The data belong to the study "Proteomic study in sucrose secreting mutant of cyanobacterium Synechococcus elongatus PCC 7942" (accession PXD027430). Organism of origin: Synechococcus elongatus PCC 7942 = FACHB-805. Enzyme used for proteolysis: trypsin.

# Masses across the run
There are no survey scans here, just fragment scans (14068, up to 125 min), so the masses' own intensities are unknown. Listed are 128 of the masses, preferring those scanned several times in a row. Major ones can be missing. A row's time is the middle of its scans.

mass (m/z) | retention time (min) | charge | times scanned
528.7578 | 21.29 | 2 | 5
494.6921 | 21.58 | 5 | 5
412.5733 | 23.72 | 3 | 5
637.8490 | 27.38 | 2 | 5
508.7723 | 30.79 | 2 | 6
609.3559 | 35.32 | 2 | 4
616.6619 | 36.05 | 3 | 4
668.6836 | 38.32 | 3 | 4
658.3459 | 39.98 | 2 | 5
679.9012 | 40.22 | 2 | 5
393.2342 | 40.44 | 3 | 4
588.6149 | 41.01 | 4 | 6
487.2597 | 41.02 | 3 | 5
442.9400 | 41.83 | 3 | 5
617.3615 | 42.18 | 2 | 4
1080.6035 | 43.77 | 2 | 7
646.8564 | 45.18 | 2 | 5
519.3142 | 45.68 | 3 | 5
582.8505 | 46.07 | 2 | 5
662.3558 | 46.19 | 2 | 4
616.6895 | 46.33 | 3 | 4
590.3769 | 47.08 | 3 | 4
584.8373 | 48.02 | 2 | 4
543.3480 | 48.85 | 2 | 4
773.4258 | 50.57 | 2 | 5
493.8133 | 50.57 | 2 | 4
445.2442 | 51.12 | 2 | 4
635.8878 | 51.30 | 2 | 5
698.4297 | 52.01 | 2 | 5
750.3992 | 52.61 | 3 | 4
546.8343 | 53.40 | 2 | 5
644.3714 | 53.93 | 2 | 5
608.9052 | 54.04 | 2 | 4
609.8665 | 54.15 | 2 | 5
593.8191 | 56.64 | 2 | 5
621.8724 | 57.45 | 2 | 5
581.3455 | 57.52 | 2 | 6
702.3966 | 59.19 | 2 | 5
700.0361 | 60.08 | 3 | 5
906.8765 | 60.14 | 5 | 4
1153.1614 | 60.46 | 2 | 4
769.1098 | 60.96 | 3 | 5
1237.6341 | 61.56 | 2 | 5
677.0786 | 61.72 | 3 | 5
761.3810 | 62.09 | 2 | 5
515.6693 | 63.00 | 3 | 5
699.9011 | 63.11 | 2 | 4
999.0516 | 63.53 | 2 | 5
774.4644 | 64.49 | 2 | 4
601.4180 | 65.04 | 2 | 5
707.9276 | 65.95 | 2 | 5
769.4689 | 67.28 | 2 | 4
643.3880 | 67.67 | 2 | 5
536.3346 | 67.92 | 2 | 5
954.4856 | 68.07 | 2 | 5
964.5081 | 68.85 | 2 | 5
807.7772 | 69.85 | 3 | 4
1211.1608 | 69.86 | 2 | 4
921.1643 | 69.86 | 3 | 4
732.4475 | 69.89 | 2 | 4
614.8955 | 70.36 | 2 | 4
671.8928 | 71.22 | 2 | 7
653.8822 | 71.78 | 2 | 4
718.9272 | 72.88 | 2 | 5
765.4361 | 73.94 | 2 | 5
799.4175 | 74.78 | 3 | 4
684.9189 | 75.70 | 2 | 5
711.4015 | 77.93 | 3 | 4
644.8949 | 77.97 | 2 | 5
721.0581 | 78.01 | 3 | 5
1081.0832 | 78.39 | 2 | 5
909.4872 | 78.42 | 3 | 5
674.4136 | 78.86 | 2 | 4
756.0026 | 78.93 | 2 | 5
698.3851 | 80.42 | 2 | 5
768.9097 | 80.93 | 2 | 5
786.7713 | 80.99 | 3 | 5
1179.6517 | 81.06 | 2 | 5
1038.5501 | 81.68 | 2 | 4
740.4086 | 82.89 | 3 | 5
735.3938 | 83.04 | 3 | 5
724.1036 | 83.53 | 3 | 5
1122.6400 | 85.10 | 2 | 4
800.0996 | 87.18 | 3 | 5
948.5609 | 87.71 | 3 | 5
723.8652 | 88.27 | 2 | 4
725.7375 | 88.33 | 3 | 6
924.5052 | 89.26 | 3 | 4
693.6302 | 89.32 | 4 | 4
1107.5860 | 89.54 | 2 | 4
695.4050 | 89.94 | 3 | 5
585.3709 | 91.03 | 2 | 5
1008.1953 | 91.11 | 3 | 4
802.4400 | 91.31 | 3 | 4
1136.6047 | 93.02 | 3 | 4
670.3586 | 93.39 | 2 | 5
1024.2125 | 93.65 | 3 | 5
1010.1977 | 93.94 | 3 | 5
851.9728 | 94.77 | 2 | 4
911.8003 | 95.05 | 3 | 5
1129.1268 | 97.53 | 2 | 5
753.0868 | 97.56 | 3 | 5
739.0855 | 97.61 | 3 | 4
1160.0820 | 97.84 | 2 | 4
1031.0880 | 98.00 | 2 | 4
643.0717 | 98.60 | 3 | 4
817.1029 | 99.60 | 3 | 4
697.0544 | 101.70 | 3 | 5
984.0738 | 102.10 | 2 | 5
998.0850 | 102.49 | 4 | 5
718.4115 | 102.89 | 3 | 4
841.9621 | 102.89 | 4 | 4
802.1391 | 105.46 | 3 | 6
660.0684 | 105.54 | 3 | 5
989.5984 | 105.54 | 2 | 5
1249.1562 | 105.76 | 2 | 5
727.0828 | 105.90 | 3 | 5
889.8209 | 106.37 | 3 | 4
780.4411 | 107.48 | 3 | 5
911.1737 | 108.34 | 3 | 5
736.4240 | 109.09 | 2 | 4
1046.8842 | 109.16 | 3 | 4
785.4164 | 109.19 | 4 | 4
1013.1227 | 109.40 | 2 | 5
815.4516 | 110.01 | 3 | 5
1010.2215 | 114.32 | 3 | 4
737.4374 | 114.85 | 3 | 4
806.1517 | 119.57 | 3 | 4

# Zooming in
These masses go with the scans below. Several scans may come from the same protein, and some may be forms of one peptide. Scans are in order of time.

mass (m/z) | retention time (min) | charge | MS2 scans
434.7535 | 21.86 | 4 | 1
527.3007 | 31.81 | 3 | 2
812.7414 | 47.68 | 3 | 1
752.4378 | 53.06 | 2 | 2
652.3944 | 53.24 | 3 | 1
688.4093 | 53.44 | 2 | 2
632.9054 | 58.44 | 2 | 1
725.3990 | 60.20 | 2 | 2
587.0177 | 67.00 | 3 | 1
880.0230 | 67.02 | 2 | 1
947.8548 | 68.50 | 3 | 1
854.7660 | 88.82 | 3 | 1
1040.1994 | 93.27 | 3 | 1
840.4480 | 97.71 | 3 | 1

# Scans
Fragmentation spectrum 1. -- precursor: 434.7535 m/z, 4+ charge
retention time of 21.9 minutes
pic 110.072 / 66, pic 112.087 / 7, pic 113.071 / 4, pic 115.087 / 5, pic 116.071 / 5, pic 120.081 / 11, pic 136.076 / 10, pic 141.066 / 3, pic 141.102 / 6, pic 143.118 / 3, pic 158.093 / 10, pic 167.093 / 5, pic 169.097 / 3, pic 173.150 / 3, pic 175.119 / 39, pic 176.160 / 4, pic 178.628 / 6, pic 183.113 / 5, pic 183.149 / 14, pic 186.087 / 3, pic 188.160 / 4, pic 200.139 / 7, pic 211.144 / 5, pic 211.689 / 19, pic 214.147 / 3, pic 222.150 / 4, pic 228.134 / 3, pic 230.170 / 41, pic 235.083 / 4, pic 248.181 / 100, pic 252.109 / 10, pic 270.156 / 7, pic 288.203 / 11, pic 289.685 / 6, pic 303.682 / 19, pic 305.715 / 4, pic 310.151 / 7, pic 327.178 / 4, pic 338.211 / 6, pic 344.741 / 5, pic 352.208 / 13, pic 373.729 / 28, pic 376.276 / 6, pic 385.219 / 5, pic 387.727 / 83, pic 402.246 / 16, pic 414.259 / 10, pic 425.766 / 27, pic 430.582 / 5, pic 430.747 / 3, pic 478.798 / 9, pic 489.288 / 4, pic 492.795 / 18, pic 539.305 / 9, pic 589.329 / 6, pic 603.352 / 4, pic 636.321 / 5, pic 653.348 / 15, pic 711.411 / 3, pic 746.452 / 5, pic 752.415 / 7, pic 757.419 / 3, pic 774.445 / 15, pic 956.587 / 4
Best match: (tmt)-RGYPAPIVNHNLR
Chance of being right: 0.99
Also possible: nothing close
Peak identities:
175.12 y1
288.20 y2
402.25 y3
539.31 y4
270.16 y4^2
653.35 y5
327.18 y5^2
752.42 y6
222.15 b2^2
303.68 b3^2
352.21 b4^2
774.45 b5
387.73 b5^2
492.80 b7^2
158.09 y1-NH3
385.22 y3-NH3
636.32 y5-NH3
589.33 b3-NH3
757.42 b5-NH3
746.45 a5
141.10 internal PA-CO
169.10 internal PA
183.15 internal PI-CO
200.14 internal NL-CO
211.14 internal PI
228.13 internal NL
252.11 internal NH
110.07 imm(H)
112.09 imm(R-NH3)
136.08 imm(Y)
230.17 whole tag

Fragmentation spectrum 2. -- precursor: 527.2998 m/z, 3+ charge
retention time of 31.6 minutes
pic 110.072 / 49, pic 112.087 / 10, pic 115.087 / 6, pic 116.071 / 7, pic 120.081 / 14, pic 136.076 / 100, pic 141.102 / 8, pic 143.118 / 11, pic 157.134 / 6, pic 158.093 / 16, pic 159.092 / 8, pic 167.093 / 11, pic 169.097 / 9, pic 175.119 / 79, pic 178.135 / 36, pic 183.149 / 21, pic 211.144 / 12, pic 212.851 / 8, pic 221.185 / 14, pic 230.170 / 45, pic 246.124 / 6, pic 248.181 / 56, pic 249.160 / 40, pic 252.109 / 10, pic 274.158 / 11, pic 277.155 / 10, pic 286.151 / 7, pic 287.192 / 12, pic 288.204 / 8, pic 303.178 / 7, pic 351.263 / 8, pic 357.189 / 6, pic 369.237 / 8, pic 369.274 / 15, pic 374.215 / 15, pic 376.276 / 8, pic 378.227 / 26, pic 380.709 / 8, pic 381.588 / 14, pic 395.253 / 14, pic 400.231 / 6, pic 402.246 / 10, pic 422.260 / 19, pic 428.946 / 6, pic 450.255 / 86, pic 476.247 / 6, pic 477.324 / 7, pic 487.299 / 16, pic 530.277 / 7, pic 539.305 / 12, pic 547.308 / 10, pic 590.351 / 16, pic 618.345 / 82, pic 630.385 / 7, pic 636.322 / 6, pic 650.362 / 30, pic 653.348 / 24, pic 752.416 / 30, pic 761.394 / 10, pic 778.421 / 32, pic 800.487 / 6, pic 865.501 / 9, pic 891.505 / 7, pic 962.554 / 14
Relative to scan 1, this peptide measures about 156.11 Da lighter. Recurring here: that scan's y1, y2, y3, y4, y5 and y6. Shifted by that mass: scan 1's b5 to 618.35 (b4 here).
Best match: (tmt)-GYPAPIVNHNLR
Chance of being right: 0.99
Also possible: nothing close
Peak identities:
175.12 y1
288.20 y2
402.25 y3
539.31 y4
653.35 y5
752.42 y6
865.50 y7
962.55 y8
287.19 b1
450.26 b2
547.31 b3
618.35 b4
158.09 y1-NH3
636.32 y5-NH3
422.26 a2
590.35 a4
141.10 internal PA-CO
169.10 internal PA
183.15 internal PI-CO
211.14 internal PI
252.11 internal NH
110.07 imm(H)
112.09 imm(R-NH3)
136.08 imm(Y)
230.17 whole tag

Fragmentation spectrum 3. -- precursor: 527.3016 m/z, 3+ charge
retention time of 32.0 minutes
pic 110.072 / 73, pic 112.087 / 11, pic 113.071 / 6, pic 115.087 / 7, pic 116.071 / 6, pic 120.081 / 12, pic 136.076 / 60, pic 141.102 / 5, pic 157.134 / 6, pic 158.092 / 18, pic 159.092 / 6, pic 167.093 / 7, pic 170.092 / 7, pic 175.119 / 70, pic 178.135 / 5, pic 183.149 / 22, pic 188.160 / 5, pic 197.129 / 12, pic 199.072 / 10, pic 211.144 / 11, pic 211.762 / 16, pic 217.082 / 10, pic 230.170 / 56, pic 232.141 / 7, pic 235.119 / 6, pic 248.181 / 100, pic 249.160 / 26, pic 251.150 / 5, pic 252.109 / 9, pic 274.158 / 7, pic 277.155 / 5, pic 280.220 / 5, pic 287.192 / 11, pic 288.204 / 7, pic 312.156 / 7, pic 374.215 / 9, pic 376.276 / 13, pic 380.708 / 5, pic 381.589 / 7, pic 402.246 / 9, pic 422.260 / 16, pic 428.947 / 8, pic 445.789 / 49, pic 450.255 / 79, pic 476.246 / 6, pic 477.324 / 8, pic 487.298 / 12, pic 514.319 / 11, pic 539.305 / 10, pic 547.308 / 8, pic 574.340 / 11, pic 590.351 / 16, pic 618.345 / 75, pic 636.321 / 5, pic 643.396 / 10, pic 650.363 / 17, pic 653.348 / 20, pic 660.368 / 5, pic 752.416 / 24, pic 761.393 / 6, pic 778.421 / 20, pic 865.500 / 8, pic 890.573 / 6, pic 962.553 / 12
The same precursor as scan 2 and at about the same time. The peaks in common include that scan's y1, y2, y3, y4, y5, y6, y7 and y8.
Best match: (tmt)-GYPAPIVNHNLR
Chance of being right: 0.99
Also possible: nothing close
Peak identities:
175.12 y1
288.20 y2
402.25 y3
539.31 y4
653.35 y5
752.42 y6
865.50 y7
962.55 y8
287.19 b1
450.26 b2
547.31 b3
618.35 b4
158.09 y1-NH3
636.32 y5-NH3
422.26 a2
590.35 a4
183.15 internal PI-CO
211.14 internal PI
252.11 internal NH
110.07 imm(H)
112.09 imm(R-NH3)
136.08 imm(Y)
230.17 whole tag

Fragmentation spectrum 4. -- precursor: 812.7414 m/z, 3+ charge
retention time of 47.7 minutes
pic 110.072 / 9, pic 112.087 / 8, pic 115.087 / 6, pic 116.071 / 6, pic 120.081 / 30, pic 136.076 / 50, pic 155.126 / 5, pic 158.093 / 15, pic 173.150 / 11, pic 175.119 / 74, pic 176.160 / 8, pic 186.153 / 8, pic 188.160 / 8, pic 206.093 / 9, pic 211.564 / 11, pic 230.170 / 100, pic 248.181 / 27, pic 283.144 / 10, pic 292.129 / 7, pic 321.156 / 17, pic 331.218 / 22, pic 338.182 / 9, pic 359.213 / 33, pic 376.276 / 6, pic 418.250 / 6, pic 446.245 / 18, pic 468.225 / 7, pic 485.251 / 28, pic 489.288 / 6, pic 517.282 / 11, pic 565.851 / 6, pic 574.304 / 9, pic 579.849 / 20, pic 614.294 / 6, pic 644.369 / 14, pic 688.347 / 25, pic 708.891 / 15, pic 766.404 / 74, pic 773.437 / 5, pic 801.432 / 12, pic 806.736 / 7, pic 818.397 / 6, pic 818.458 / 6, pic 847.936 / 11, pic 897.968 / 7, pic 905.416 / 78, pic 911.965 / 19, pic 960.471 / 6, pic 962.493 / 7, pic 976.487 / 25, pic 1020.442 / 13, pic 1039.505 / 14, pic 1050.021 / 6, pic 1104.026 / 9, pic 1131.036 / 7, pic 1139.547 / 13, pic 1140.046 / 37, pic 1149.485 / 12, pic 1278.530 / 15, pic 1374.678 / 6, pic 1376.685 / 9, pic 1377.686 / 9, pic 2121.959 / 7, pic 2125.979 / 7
Best match: (tmt)-ESAGNLK(tmt)EEDYQEFYR
Chance of being right: 0.99
Also possible: nothing close
Peak identities:
175.12 y1
338.18 y2
485.25 y3
614.29 y4
905.42 y6
1020.44 y7
1149.49 y8
1278.53 y9
818.40 y10^2
960.47 y13^2
1039.51 y15^2
359.21 b1
446.25 b2
517.28 b3
574.30 b4
688.35 b5
801.43 b6
579.85 b7^2
644.37 b8^2
708.89 b9^2
766.40 b10^2
847.94 b11^2
911.97 b12^2
976.49 b13^2
1050.02 b14^2
158.09 y1-NH3
321.16 y2-NH3
468.23 y3-NH3
331.22 a1
418.25 a2
489.29 a3
773.44 a6
806.74 precursor-H2O^3
292.13 internal YQ
112.09 imm(R-NH3)
120.08 imm(F)
136.08 imm(Y)
230.17 whole tag

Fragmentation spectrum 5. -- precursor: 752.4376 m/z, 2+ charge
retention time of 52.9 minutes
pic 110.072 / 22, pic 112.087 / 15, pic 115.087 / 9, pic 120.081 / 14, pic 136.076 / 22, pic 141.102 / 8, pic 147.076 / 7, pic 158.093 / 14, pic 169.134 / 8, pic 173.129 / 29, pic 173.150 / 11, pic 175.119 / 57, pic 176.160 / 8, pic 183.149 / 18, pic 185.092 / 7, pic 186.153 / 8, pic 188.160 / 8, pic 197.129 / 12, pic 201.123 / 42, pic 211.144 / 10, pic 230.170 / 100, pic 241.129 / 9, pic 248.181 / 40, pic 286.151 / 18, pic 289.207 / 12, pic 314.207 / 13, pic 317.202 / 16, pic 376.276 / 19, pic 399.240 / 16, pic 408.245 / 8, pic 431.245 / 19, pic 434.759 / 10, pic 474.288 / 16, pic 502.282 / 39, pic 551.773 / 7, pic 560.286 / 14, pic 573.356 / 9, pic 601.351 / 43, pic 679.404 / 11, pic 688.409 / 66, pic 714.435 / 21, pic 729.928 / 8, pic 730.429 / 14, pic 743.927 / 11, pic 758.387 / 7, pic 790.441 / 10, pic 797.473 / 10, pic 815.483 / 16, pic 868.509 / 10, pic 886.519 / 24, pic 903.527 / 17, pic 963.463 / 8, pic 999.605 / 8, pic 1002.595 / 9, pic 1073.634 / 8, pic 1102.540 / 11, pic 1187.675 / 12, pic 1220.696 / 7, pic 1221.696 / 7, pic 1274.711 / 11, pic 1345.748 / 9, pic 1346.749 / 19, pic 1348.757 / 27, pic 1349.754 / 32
Best match: (tmt)-SNAVLTALTTRQ
Chance of being right: 0.99
Also possible: nothing close
Peak identities:
147.08 y1
790.44 y7
903.53 y8
1002.60 y9
1073.63 y10
1187.68 y11
317.20 b1
431.25 b2
502.28 b3
601.35 b4
714.44 b5
815.48 b6
886.52 b7
999.61 b8
679.40 b11^2
286.15 y2-NH3
797.47 b6-H2O
868.51 b7-H2O
289.21 a1
474.29 a3
573.36 a4
743.93 precursor-NH3^2
314.21 internal VLT
112.09 imm(R-NH3)
230.17 whole tag

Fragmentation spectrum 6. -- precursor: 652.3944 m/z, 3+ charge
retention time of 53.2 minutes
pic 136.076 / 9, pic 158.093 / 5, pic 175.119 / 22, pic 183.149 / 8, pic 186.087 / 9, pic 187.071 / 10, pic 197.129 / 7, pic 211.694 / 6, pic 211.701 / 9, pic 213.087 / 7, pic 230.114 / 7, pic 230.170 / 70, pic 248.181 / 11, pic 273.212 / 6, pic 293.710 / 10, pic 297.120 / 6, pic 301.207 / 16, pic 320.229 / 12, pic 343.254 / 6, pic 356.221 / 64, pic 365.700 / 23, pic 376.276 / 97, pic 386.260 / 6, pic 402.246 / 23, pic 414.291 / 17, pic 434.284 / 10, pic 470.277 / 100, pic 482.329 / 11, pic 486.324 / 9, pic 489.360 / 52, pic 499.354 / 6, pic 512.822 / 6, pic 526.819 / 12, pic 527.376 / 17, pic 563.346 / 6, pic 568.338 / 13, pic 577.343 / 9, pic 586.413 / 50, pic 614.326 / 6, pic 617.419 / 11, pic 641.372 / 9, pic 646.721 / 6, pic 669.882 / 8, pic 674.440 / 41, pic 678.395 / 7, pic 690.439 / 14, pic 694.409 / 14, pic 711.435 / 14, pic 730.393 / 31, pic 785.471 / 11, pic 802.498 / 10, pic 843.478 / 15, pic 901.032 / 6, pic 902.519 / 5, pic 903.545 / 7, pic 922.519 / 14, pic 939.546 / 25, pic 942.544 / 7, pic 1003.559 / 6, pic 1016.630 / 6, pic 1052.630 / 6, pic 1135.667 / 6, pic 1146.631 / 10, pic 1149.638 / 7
Best match: (tmt)-LRPDIDLTQGQIK(tmt)
Chance of being right: 0.99
Also possible: nothing close
Peak identities:
376.28 y1
489.36 y2
617.42 y3
674.44 y4
802.50 y5
903.55 y6
1016.63 y7
343.25 b1
499.35 b2
711.44 b4
356.22 b4^2
939.55 b6
470.28 b6^2
1052.63 b7
526.82 b7^2
577.34 b8^2
641.37 b9^2
669.88 b10^2
785.47 y5-NH3
482.33 b2-NH3
694.41 b4-NH3
922.52 b6-NH3
1135.67 b8-H2O
568.34 b8-H2O^2
646.72 precursor-NH3^3
158.09 internal QG-CO
186.09 internal QG
213.09 internal PD
230.11 internal TQ
230.17 whole tag
Probably co-isolated: (tmt)-ALIYPDNLR, 2+, precursor 652.38. Ions: y1 175.12, y3 402.25, b2 414.29, b3 527.38, y5 614.33, b4 690.44, b6 902.52, y8 1003.56

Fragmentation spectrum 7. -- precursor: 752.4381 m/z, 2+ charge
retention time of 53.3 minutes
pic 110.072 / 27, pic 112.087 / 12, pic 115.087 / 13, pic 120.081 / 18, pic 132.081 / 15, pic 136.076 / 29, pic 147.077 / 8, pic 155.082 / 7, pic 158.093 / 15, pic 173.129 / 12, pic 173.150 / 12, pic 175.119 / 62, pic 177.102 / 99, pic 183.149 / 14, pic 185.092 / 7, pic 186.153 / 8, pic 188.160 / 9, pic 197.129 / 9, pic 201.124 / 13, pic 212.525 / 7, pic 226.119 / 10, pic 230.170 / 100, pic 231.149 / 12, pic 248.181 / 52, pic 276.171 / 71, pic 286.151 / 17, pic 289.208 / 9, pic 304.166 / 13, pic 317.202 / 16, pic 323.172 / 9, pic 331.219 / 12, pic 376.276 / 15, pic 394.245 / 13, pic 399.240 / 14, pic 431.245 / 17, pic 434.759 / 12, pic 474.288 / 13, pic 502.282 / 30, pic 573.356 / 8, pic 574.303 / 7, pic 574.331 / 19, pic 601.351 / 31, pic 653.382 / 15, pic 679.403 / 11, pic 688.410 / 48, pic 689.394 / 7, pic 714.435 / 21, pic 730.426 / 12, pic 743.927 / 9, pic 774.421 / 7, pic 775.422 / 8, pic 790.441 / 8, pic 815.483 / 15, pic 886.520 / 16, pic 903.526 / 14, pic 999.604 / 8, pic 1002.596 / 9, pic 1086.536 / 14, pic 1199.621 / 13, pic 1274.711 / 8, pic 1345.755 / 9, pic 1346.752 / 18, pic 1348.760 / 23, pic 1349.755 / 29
The same precursor as scan 5 and at about the same time. Recurring here: scan 5's b6, b7, b8, b11^2, y1, y7, y8 and y9.
Best match: (tmt)-SNAVLTALTTRQ
Chance of being right: 0.99
Also possible: nothing close
Peak identities:
147.08 y1
689.39 y6
790.44 y7
903.53 y8
1002.60 y9
317.20 b1
431.25 b2
502.28 b3
601.35 b4
714.44 b5
815.48 b6
886.52 b7
999.60 b8
679.40 b11^2
286.15 y2-NH3
289.21 a1
474.29 a3
573.36 a4
743.93 precursor-NH3^2
112.09 imm(R-NH3)
230.17 whole tag

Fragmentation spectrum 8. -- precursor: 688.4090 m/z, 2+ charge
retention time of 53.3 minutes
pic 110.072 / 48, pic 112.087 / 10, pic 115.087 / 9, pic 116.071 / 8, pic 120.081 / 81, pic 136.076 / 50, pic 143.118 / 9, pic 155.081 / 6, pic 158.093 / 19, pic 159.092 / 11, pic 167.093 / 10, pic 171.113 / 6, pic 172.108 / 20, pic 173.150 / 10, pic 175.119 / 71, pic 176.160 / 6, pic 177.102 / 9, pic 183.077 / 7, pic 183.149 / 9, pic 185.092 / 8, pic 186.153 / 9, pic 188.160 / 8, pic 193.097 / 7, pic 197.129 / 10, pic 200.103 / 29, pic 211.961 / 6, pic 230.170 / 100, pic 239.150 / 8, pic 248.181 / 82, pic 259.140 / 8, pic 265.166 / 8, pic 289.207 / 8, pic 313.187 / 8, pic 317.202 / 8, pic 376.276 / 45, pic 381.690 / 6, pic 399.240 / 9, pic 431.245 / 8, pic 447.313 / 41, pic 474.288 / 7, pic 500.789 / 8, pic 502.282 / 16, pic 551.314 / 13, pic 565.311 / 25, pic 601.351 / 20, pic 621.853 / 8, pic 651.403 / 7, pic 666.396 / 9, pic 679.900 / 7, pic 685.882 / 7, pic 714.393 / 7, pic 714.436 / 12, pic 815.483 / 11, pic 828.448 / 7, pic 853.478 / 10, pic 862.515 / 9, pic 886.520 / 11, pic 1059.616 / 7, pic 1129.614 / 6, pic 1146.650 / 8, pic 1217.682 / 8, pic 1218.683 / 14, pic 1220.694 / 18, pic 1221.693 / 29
Against scan 5, the neutral mass is about 128.06 Da lighter. Recurring here: scan 5's b1, b2, b3, b4, b5, b6 and b7. Shifted by that mass: scan 5's y11 to 1059.62 (y10 here).
Best match: (tmt)-SNAVLTALTTR
Chance of being right: 0.99
Also possible: nothing close
Peak identities:
175.12 y1
1059.62 y10
317.20 b1
431.25 b2
502.28 b3
601.35 b4
714.44 b5
815.48 b6
886.52 b7
158.09 y1-NH3
259.14 y2-NH3
289.21 a1
474.29 a3
679.90 precursor-NH3^2
112.09 imm(R-NH3)
230.17 whole tag

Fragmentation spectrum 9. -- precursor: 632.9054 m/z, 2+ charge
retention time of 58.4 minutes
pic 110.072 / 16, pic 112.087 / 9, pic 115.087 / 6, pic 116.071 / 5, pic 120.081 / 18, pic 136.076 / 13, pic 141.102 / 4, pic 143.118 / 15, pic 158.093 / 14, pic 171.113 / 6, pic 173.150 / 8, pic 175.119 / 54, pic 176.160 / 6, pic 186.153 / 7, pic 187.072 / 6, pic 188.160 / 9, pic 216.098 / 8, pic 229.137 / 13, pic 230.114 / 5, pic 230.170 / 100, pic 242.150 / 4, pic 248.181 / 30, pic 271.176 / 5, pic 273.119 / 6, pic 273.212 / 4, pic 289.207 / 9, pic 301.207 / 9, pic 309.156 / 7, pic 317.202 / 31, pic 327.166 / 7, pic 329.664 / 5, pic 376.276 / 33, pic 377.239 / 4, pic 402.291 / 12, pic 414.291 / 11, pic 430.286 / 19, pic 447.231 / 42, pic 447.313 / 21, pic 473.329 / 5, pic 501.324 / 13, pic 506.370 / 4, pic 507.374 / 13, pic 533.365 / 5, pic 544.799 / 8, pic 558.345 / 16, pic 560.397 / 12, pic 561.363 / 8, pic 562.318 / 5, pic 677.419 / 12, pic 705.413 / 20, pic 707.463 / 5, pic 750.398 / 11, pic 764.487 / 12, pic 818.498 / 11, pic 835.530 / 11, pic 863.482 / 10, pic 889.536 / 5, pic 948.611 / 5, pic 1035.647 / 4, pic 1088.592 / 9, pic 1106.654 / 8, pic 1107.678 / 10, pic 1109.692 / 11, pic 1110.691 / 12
Best match: (tmt)-SIAGFIAK(tmt)
Chance of being right: 0.99
Also possible: nothing close
Peak identities:
376.28 y1
447.31 y2
560.40 y3
707.46 y4
764.49 y5
835.53 y6
948.61 y7
317.20 b1
430.29 b2
501.32 b3
558.35 b4
705.41 b5
818.50 b6
889.54 b7
289.21 a1
402.29 a2
473.33 a3
677.42 a5
242.15 internal IAG
120.08 imm(F)
230.17 whole tag

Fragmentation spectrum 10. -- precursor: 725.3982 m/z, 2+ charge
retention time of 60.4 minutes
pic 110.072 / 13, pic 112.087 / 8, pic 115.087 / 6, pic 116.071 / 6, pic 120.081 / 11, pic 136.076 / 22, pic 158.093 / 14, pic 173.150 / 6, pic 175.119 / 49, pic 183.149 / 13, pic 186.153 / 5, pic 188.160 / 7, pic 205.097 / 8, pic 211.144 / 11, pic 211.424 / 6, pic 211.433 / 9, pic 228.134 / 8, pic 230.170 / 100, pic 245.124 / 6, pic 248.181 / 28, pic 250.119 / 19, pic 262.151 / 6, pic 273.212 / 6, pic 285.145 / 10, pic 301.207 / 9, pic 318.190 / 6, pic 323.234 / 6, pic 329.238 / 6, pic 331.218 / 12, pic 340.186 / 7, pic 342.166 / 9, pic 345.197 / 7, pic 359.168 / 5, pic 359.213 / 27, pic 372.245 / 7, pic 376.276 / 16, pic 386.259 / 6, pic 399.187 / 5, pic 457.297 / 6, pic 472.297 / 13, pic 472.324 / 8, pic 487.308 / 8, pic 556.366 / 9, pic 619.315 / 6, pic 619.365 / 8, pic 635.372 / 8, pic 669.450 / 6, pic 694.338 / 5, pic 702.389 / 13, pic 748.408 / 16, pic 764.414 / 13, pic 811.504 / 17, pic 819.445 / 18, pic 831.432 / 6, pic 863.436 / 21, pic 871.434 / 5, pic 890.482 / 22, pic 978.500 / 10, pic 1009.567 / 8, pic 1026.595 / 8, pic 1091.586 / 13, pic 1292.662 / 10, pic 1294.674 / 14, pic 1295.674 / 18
Best match: (tmt)-ELFEAAIANSR
Chance of being right: 0.99
Also possible: nothing close
Peak identities:
175.12 y1
262.15 y2
702.39 y7
831.43 y8
978.50 y9
1091.59 y10
359.21 b1
472.30 b2
619.37 b3
748.41 b4
819.45 b5
890.48 b6
158.09 y1-NH3
245.12 y2-NH3
359.17 y3-NH3
331.22 a1
112.09 imm(R-NH3)
120.08 imm(F)
230.17 whole tag

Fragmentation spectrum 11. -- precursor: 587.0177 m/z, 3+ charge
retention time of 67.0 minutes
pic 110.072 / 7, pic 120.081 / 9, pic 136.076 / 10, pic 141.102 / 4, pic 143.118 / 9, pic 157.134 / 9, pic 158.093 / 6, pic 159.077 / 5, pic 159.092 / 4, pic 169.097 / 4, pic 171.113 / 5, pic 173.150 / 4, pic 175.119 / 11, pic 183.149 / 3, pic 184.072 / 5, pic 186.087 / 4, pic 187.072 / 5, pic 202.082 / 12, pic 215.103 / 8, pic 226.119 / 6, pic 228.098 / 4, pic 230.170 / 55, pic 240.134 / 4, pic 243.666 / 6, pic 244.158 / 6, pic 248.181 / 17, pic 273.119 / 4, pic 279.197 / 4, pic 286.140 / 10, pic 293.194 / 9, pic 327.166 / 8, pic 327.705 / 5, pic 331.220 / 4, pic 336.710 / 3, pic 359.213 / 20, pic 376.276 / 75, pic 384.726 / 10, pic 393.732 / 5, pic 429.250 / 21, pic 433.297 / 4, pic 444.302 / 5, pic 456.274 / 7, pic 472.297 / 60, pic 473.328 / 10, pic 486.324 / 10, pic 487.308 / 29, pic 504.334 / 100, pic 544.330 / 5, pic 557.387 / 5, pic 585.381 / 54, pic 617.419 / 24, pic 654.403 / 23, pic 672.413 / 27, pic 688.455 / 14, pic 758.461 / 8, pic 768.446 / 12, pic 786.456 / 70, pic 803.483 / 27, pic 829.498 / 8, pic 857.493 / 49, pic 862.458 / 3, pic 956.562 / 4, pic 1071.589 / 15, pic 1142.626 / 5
Best match: (tmt)-ELISNAVDAIQK(tmt)
Chance of being right: 0.99
Also possible: nothing close
Peak identities:
376.28 y1
504.33 y2
617.42 y3
688.46 y4
803.48 y5
359.21 b1
472.30 b2
585.38 b3
672.41 b4
786.46 b5
857.49 b6
956.56 b7
1071.59 b8
1142.63 b9
486.32 y2-H2O
487.31 y2-NH3
244.16 y2-NH3^2
393.73 y5-NH3^2
654.40 b4-H2O
768.45 b5-H2O
331.22 a1
444.30 a2
557.39 a3
758.46 a5
829.50 a6
143.12 internal AV-CO
158.09 internal NA-CO
159.08 internal DA-CO
171.11 internal AV
184.07 internal SN-H2O
186.09 internal NA
187.07 internal DA
202.08 internal SN
215.10 internal VD
273.12 internal SNA
286.14 internal AVD
230.17 whole tag

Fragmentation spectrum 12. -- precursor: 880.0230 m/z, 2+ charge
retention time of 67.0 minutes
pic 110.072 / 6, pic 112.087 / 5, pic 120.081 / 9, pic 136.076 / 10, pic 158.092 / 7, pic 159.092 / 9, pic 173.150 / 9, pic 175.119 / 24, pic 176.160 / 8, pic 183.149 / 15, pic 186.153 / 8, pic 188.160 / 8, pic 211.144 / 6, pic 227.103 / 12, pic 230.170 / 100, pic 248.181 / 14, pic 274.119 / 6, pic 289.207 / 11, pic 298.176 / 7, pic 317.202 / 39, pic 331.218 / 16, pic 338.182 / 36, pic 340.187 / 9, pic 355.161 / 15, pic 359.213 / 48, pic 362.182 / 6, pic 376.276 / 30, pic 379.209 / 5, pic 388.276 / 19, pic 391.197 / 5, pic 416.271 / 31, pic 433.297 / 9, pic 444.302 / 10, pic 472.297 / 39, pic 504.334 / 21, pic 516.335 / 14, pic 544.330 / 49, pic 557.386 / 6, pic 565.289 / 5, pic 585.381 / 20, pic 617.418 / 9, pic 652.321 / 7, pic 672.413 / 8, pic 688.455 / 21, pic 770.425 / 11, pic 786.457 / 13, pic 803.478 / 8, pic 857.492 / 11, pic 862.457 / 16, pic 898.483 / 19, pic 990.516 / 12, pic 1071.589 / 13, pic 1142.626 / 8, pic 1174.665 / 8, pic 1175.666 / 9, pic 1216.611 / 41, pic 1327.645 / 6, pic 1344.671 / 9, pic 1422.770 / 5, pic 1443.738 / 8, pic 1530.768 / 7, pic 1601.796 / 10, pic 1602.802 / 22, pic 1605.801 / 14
The same neutral mass as scan 11, at another charge and at about the same time. Recurring here: that scan's b6, b8, b9, y1, y2, y3, y4 and y5.
Best match: (tmt)-ELISNAVDAIQK(tmt)
Chance of being right: 0.99
Also possible: nothing close
Peak identities:
376.28 y1
504.33 y2
617.42 y3
688.46 y4
803.48 y5
1174.67 y9
359.21 b1
472.30 b2
585.38 b3
672.41 b4
786.46 b5
857.49 b6
1071.59 b8
1142.63 b9
331.22 a1
444.30 a2
557.39 a3
230.17 whole tag
1175.67 y9 13C
Probably co-isolated: (tmt)-SVQPEQPISWFGR, 2+, precursor 880.47. Ions: y1 175.12, y3 379.21, b2 416.27, b3 544.33, y4 565.29, y5 652.32, b5 770.43, y7 862.46, b6 898.48, y8 990.52, y10 1216.61, y11 1344.67, y12 1443.74

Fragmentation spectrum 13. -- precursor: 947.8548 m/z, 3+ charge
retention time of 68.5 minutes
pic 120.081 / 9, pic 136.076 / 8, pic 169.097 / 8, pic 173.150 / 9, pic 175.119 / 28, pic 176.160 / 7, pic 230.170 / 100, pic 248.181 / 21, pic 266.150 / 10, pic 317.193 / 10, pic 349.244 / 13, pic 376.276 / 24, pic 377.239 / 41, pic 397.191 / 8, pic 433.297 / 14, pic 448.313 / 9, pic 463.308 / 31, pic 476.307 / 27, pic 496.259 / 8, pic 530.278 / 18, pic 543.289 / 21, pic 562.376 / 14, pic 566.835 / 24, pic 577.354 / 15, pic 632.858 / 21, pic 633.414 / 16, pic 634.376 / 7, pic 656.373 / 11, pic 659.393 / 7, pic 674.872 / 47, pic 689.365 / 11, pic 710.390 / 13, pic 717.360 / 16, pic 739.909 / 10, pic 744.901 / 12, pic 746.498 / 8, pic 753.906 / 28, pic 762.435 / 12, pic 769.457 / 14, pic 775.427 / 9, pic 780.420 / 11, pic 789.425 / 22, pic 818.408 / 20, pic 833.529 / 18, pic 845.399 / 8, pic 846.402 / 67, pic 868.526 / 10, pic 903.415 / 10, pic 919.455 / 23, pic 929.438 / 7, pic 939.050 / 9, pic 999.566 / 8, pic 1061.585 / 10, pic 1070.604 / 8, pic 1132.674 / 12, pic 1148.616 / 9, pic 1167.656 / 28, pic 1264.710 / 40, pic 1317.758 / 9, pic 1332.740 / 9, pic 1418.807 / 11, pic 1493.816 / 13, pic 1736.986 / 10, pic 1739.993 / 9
Best match: (tmt)-TESLK(tmt)DTDASAPPAMVLLPEAAR
Chance of being right: 0.99
Also possible: nothing close
Peak identities:
175.12 y1
317.19 y3
543.29 y5
656.37 y6
769.46 y7
868.53 y8
999.57 y9
1070.60 y10
1167.66 y11
1264.71 y12
632.86 y12^2
1493.82 y15
566.84 b6^2
674.87 b8^2
710.39 b9^2
753.91 b10^2
789.43 b11^2
744.90 b10-H2O^2
780.42 b11-H2O^2
266.15 internal APP
397.19 internal PPAM
496.26 internal PPAMV
689.37 internal K(tmt)DTD
230.17 whole tag
Probably co-isolated: (tmt)-FVTGQGEISLAVSK(tmt), 2+, precursor 947.56. Ions: y1 376.28, y2 463.31, b2 476.31, y3 562.38, b3 577.35, y4 633.41, b4 634.38, y5 746.50, b5 762.44, y6 833.53, b8 1061.59, y9 1132.67, b9 1148.62, y11 1317.76, b11 1332.74, y12 1418.81

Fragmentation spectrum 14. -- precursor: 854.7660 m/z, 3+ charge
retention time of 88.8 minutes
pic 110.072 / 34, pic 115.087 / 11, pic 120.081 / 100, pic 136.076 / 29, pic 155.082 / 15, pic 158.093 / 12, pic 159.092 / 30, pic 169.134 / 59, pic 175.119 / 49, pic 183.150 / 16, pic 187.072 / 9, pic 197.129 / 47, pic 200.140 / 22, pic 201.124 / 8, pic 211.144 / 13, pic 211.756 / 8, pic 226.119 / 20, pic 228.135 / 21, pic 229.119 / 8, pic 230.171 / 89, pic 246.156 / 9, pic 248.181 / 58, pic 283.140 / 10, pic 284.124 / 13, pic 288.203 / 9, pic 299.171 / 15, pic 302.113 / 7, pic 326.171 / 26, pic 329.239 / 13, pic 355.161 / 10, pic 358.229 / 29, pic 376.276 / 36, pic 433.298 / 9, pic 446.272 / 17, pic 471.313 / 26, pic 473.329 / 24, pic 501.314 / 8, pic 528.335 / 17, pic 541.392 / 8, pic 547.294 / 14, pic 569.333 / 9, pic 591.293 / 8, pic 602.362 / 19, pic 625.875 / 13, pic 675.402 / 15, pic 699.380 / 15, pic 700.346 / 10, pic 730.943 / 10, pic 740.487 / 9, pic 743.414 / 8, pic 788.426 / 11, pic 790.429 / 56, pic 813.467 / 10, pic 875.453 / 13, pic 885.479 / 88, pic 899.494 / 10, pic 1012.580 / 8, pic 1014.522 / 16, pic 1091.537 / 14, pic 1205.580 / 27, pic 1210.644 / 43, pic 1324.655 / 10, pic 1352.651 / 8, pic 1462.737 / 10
Best match: (tmt)-QLGFDWDGGFPVEPGETAAIAR
Chance of being right: 0.99
Also possible: nothing close
Peak identities:
175.12 y1
246.16 y2
501.31 y5
602.36 y6
788.43 y8
885.48 y9
1014.52 y10
1210.64 y12
358.23 b1
471.31 b2
528.34 b3
675.40 b4
790.43 b5
1091.54 b7
1205.58 b9
1352.65 b10
158.09 y1-NH3
1324.66 a10
155.08 internal PG
169.13 internal PV-CO
187.07 internal GE
197.13 internal PV
201.12 internal VE-CO
229.12 internal VE
284.12 internal EPG
302.11 internal DW
326.17 internal PVE
120.08 imm(F)
159.09 imm(W)
230.17 whole tag

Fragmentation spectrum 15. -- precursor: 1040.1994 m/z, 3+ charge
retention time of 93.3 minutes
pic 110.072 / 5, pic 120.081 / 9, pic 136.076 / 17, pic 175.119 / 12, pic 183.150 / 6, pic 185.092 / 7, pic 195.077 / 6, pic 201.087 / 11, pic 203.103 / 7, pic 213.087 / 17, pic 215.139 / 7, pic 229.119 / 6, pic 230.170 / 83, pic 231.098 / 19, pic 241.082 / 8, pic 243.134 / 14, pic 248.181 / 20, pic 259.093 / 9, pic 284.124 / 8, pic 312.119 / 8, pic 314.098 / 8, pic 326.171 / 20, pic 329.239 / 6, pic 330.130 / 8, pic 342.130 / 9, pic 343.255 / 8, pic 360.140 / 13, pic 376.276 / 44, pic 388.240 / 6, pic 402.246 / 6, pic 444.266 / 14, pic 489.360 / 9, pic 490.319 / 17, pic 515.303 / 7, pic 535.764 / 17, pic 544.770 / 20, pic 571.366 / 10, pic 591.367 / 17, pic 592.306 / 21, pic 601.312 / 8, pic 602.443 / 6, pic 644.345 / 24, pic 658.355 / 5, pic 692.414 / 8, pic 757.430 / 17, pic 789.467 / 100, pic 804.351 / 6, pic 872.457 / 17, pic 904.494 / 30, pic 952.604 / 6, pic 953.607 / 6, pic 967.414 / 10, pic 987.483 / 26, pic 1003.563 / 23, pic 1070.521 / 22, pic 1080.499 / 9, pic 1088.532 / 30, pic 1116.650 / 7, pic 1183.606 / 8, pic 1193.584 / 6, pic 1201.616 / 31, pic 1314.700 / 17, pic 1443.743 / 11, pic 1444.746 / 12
Best match: (tmt)-VDAELDDTLLETEEAEIVDPTTNK(tmt)
Chance of being right: 0.99
Also possible: nothing close
Peak identities:
376.28 y1
490.32 y2
591.37 y3
692.41 y4
789.47 y5
904.49 y6
1003.56 y7
1116.65 y8
329.24 b1
444.27 b2
515.30 b3
644.35 b4
757.43 b5
872.46 b6
987.48 b7
1088.53 b8
1201.62 b9
1314.70 b10
1443.74 b11
1070.52 b8-H2O
1183.61 b9-H2O
185.09 internal DP-CO
201.09 internal AE
203.10 internal TT
213.09 internal DP
215.14 internal TL
229.12 internal LD
231.10 internal ET
241.08 internal EE-H2O
243.13 internal EL
259.09 internal EE
312.12 internal EEA-H2O
330.13 internal EEA
342.13 internal ETE-H2O
360.14 internal ETE
230.17 whole tag
1444.75 b11 13C

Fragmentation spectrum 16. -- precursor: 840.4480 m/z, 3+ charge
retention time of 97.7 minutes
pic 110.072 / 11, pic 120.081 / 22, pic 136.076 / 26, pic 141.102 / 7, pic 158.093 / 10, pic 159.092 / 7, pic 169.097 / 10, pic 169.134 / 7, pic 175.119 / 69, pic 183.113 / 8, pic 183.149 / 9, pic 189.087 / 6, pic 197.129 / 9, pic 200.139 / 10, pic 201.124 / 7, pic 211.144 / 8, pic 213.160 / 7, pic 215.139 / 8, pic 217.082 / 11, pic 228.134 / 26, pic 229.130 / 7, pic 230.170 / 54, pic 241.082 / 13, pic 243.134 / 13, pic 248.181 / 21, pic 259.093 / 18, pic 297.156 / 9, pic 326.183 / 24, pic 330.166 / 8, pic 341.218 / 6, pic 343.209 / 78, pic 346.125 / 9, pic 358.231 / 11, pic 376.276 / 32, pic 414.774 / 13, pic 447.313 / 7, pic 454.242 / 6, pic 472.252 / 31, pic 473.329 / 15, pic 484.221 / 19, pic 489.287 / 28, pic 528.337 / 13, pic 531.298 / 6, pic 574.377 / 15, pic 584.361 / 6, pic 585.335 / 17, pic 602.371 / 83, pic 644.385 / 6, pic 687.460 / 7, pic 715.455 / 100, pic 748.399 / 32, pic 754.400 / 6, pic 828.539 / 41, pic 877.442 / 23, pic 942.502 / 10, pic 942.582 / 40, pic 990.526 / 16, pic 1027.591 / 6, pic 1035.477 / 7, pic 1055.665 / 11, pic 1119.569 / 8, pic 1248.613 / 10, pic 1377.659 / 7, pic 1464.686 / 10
Best match: (tmt)-GTTIILNLSEEELEYLEPAR
Chance of being right: 0.90
Also possible: nothing close
Peak identities:
175.12 y1
343.21 y3
472.25 y4
585.34 y5
748.40 y6
877.44 y7
990.53 y8
1119.57 y9
1248.61 y10
1377.66 y11
1464.69 y12
489.29 b3
602.37 b4
715.46 b5
828.54 b6
942.58 b7
1055.67 b8
158.09 y1-NH3
229.13 y2-NH3
326.18 y3-NH3
454.24 y4-H2O
584.36 b4-H2O
574.38 a4
687.46 a5
141.10 internal PA-CO
169.10 internal PA
183.11 internal LS-H2O
189.09 internal SE-CO
197.13 internal TI-H2O
200.14 internal LN-CO
201.12 internal LS
215.14 internal TI
217.08 internal SE
228.13 internal LN
241.08 internal EE-H2O
243.13 internal EL
259.09 internal EE
330.17 internal LSE
341.22 internal ILN
346.13 internal SEE
136.08 imm(Y)
230.17 whole tag

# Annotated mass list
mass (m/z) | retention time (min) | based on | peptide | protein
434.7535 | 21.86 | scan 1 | (tmt)-RGYPAPIVNHNLR | phr
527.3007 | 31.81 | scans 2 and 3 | (tmt)-GYPAPIVNHNLR | phr
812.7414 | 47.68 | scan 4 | (tmt)-ESAGNLK(tmt)EEDYQEFYR | ATP-binding region, ATPase-like (Q79N42)
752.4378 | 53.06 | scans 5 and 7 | (tmt)-SNAVLTALTTRQ | ATP-binding region, ATPase-like (Q79N42)
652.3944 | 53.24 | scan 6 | (tmt)-LRPDIDLTQGQIK(tmt) | ATP-binding region, ATPase-like (Q79N42)
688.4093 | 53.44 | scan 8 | (tmt)-SNAVLTALTTR | ATP-binding region, ATPase-like (Q79N42)
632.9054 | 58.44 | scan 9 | (tmt)-SIAGFIAK(tmt) | ATP-binding region, ATPase-like (Q79N42)
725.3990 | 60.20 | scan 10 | (tmt)-ELFEAAIANSR | ATP-binding region, ATPase-like (Q79N42)
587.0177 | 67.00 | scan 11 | (tmt)-ELISNAVDAIQK(tmt) | ATP-binding region, ATPase-like (Q79N42)
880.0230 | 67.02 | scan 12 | (tmt)-ELISNAVDAIQK(tmt) | ATP-binding region, ATPase-like (Q79N42)
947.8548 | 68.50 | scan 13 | (tmt)-TESLK(tmt)DTDASAPPAMVLLPEAAR | ATP-binding region, ATPase-like (Q79N42)
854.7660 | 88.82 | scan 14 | (tmt)-QLGFDWDGGFPVEPGETAAIAR | phr
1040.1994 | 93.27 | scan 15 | (tmt)-VDAELDDTLLETEEAEIVDPTTNK(tmt) | ATP-binding region, ATPase-like (Q79N42)
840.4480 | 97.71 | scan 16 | (tmt)-GTTIILNLSEEELEYLEPAR | ATP-binding region, ATPase-like (Q79N42)

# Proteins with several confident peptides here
- Scans 1, 2, 3 and 14: 3 peptides of Deoxyribodipyrimidine photo-lyase (phr, P05327). These scans cover residues 195-216 and 448-460 of its 484 residues.
- Scans 4, 5, 6, 7, 8, 9, 10, 11, 12, 13, 15 and 16: 10 peptides of ATP-binding region, ATPase-like (SEM0037, Q79N42). These scans cover residues 34-45, 169-188, 220-235, 267-279, 328-335, 474-497, 505-515, 520-542 and 627-638 of its 638 residues.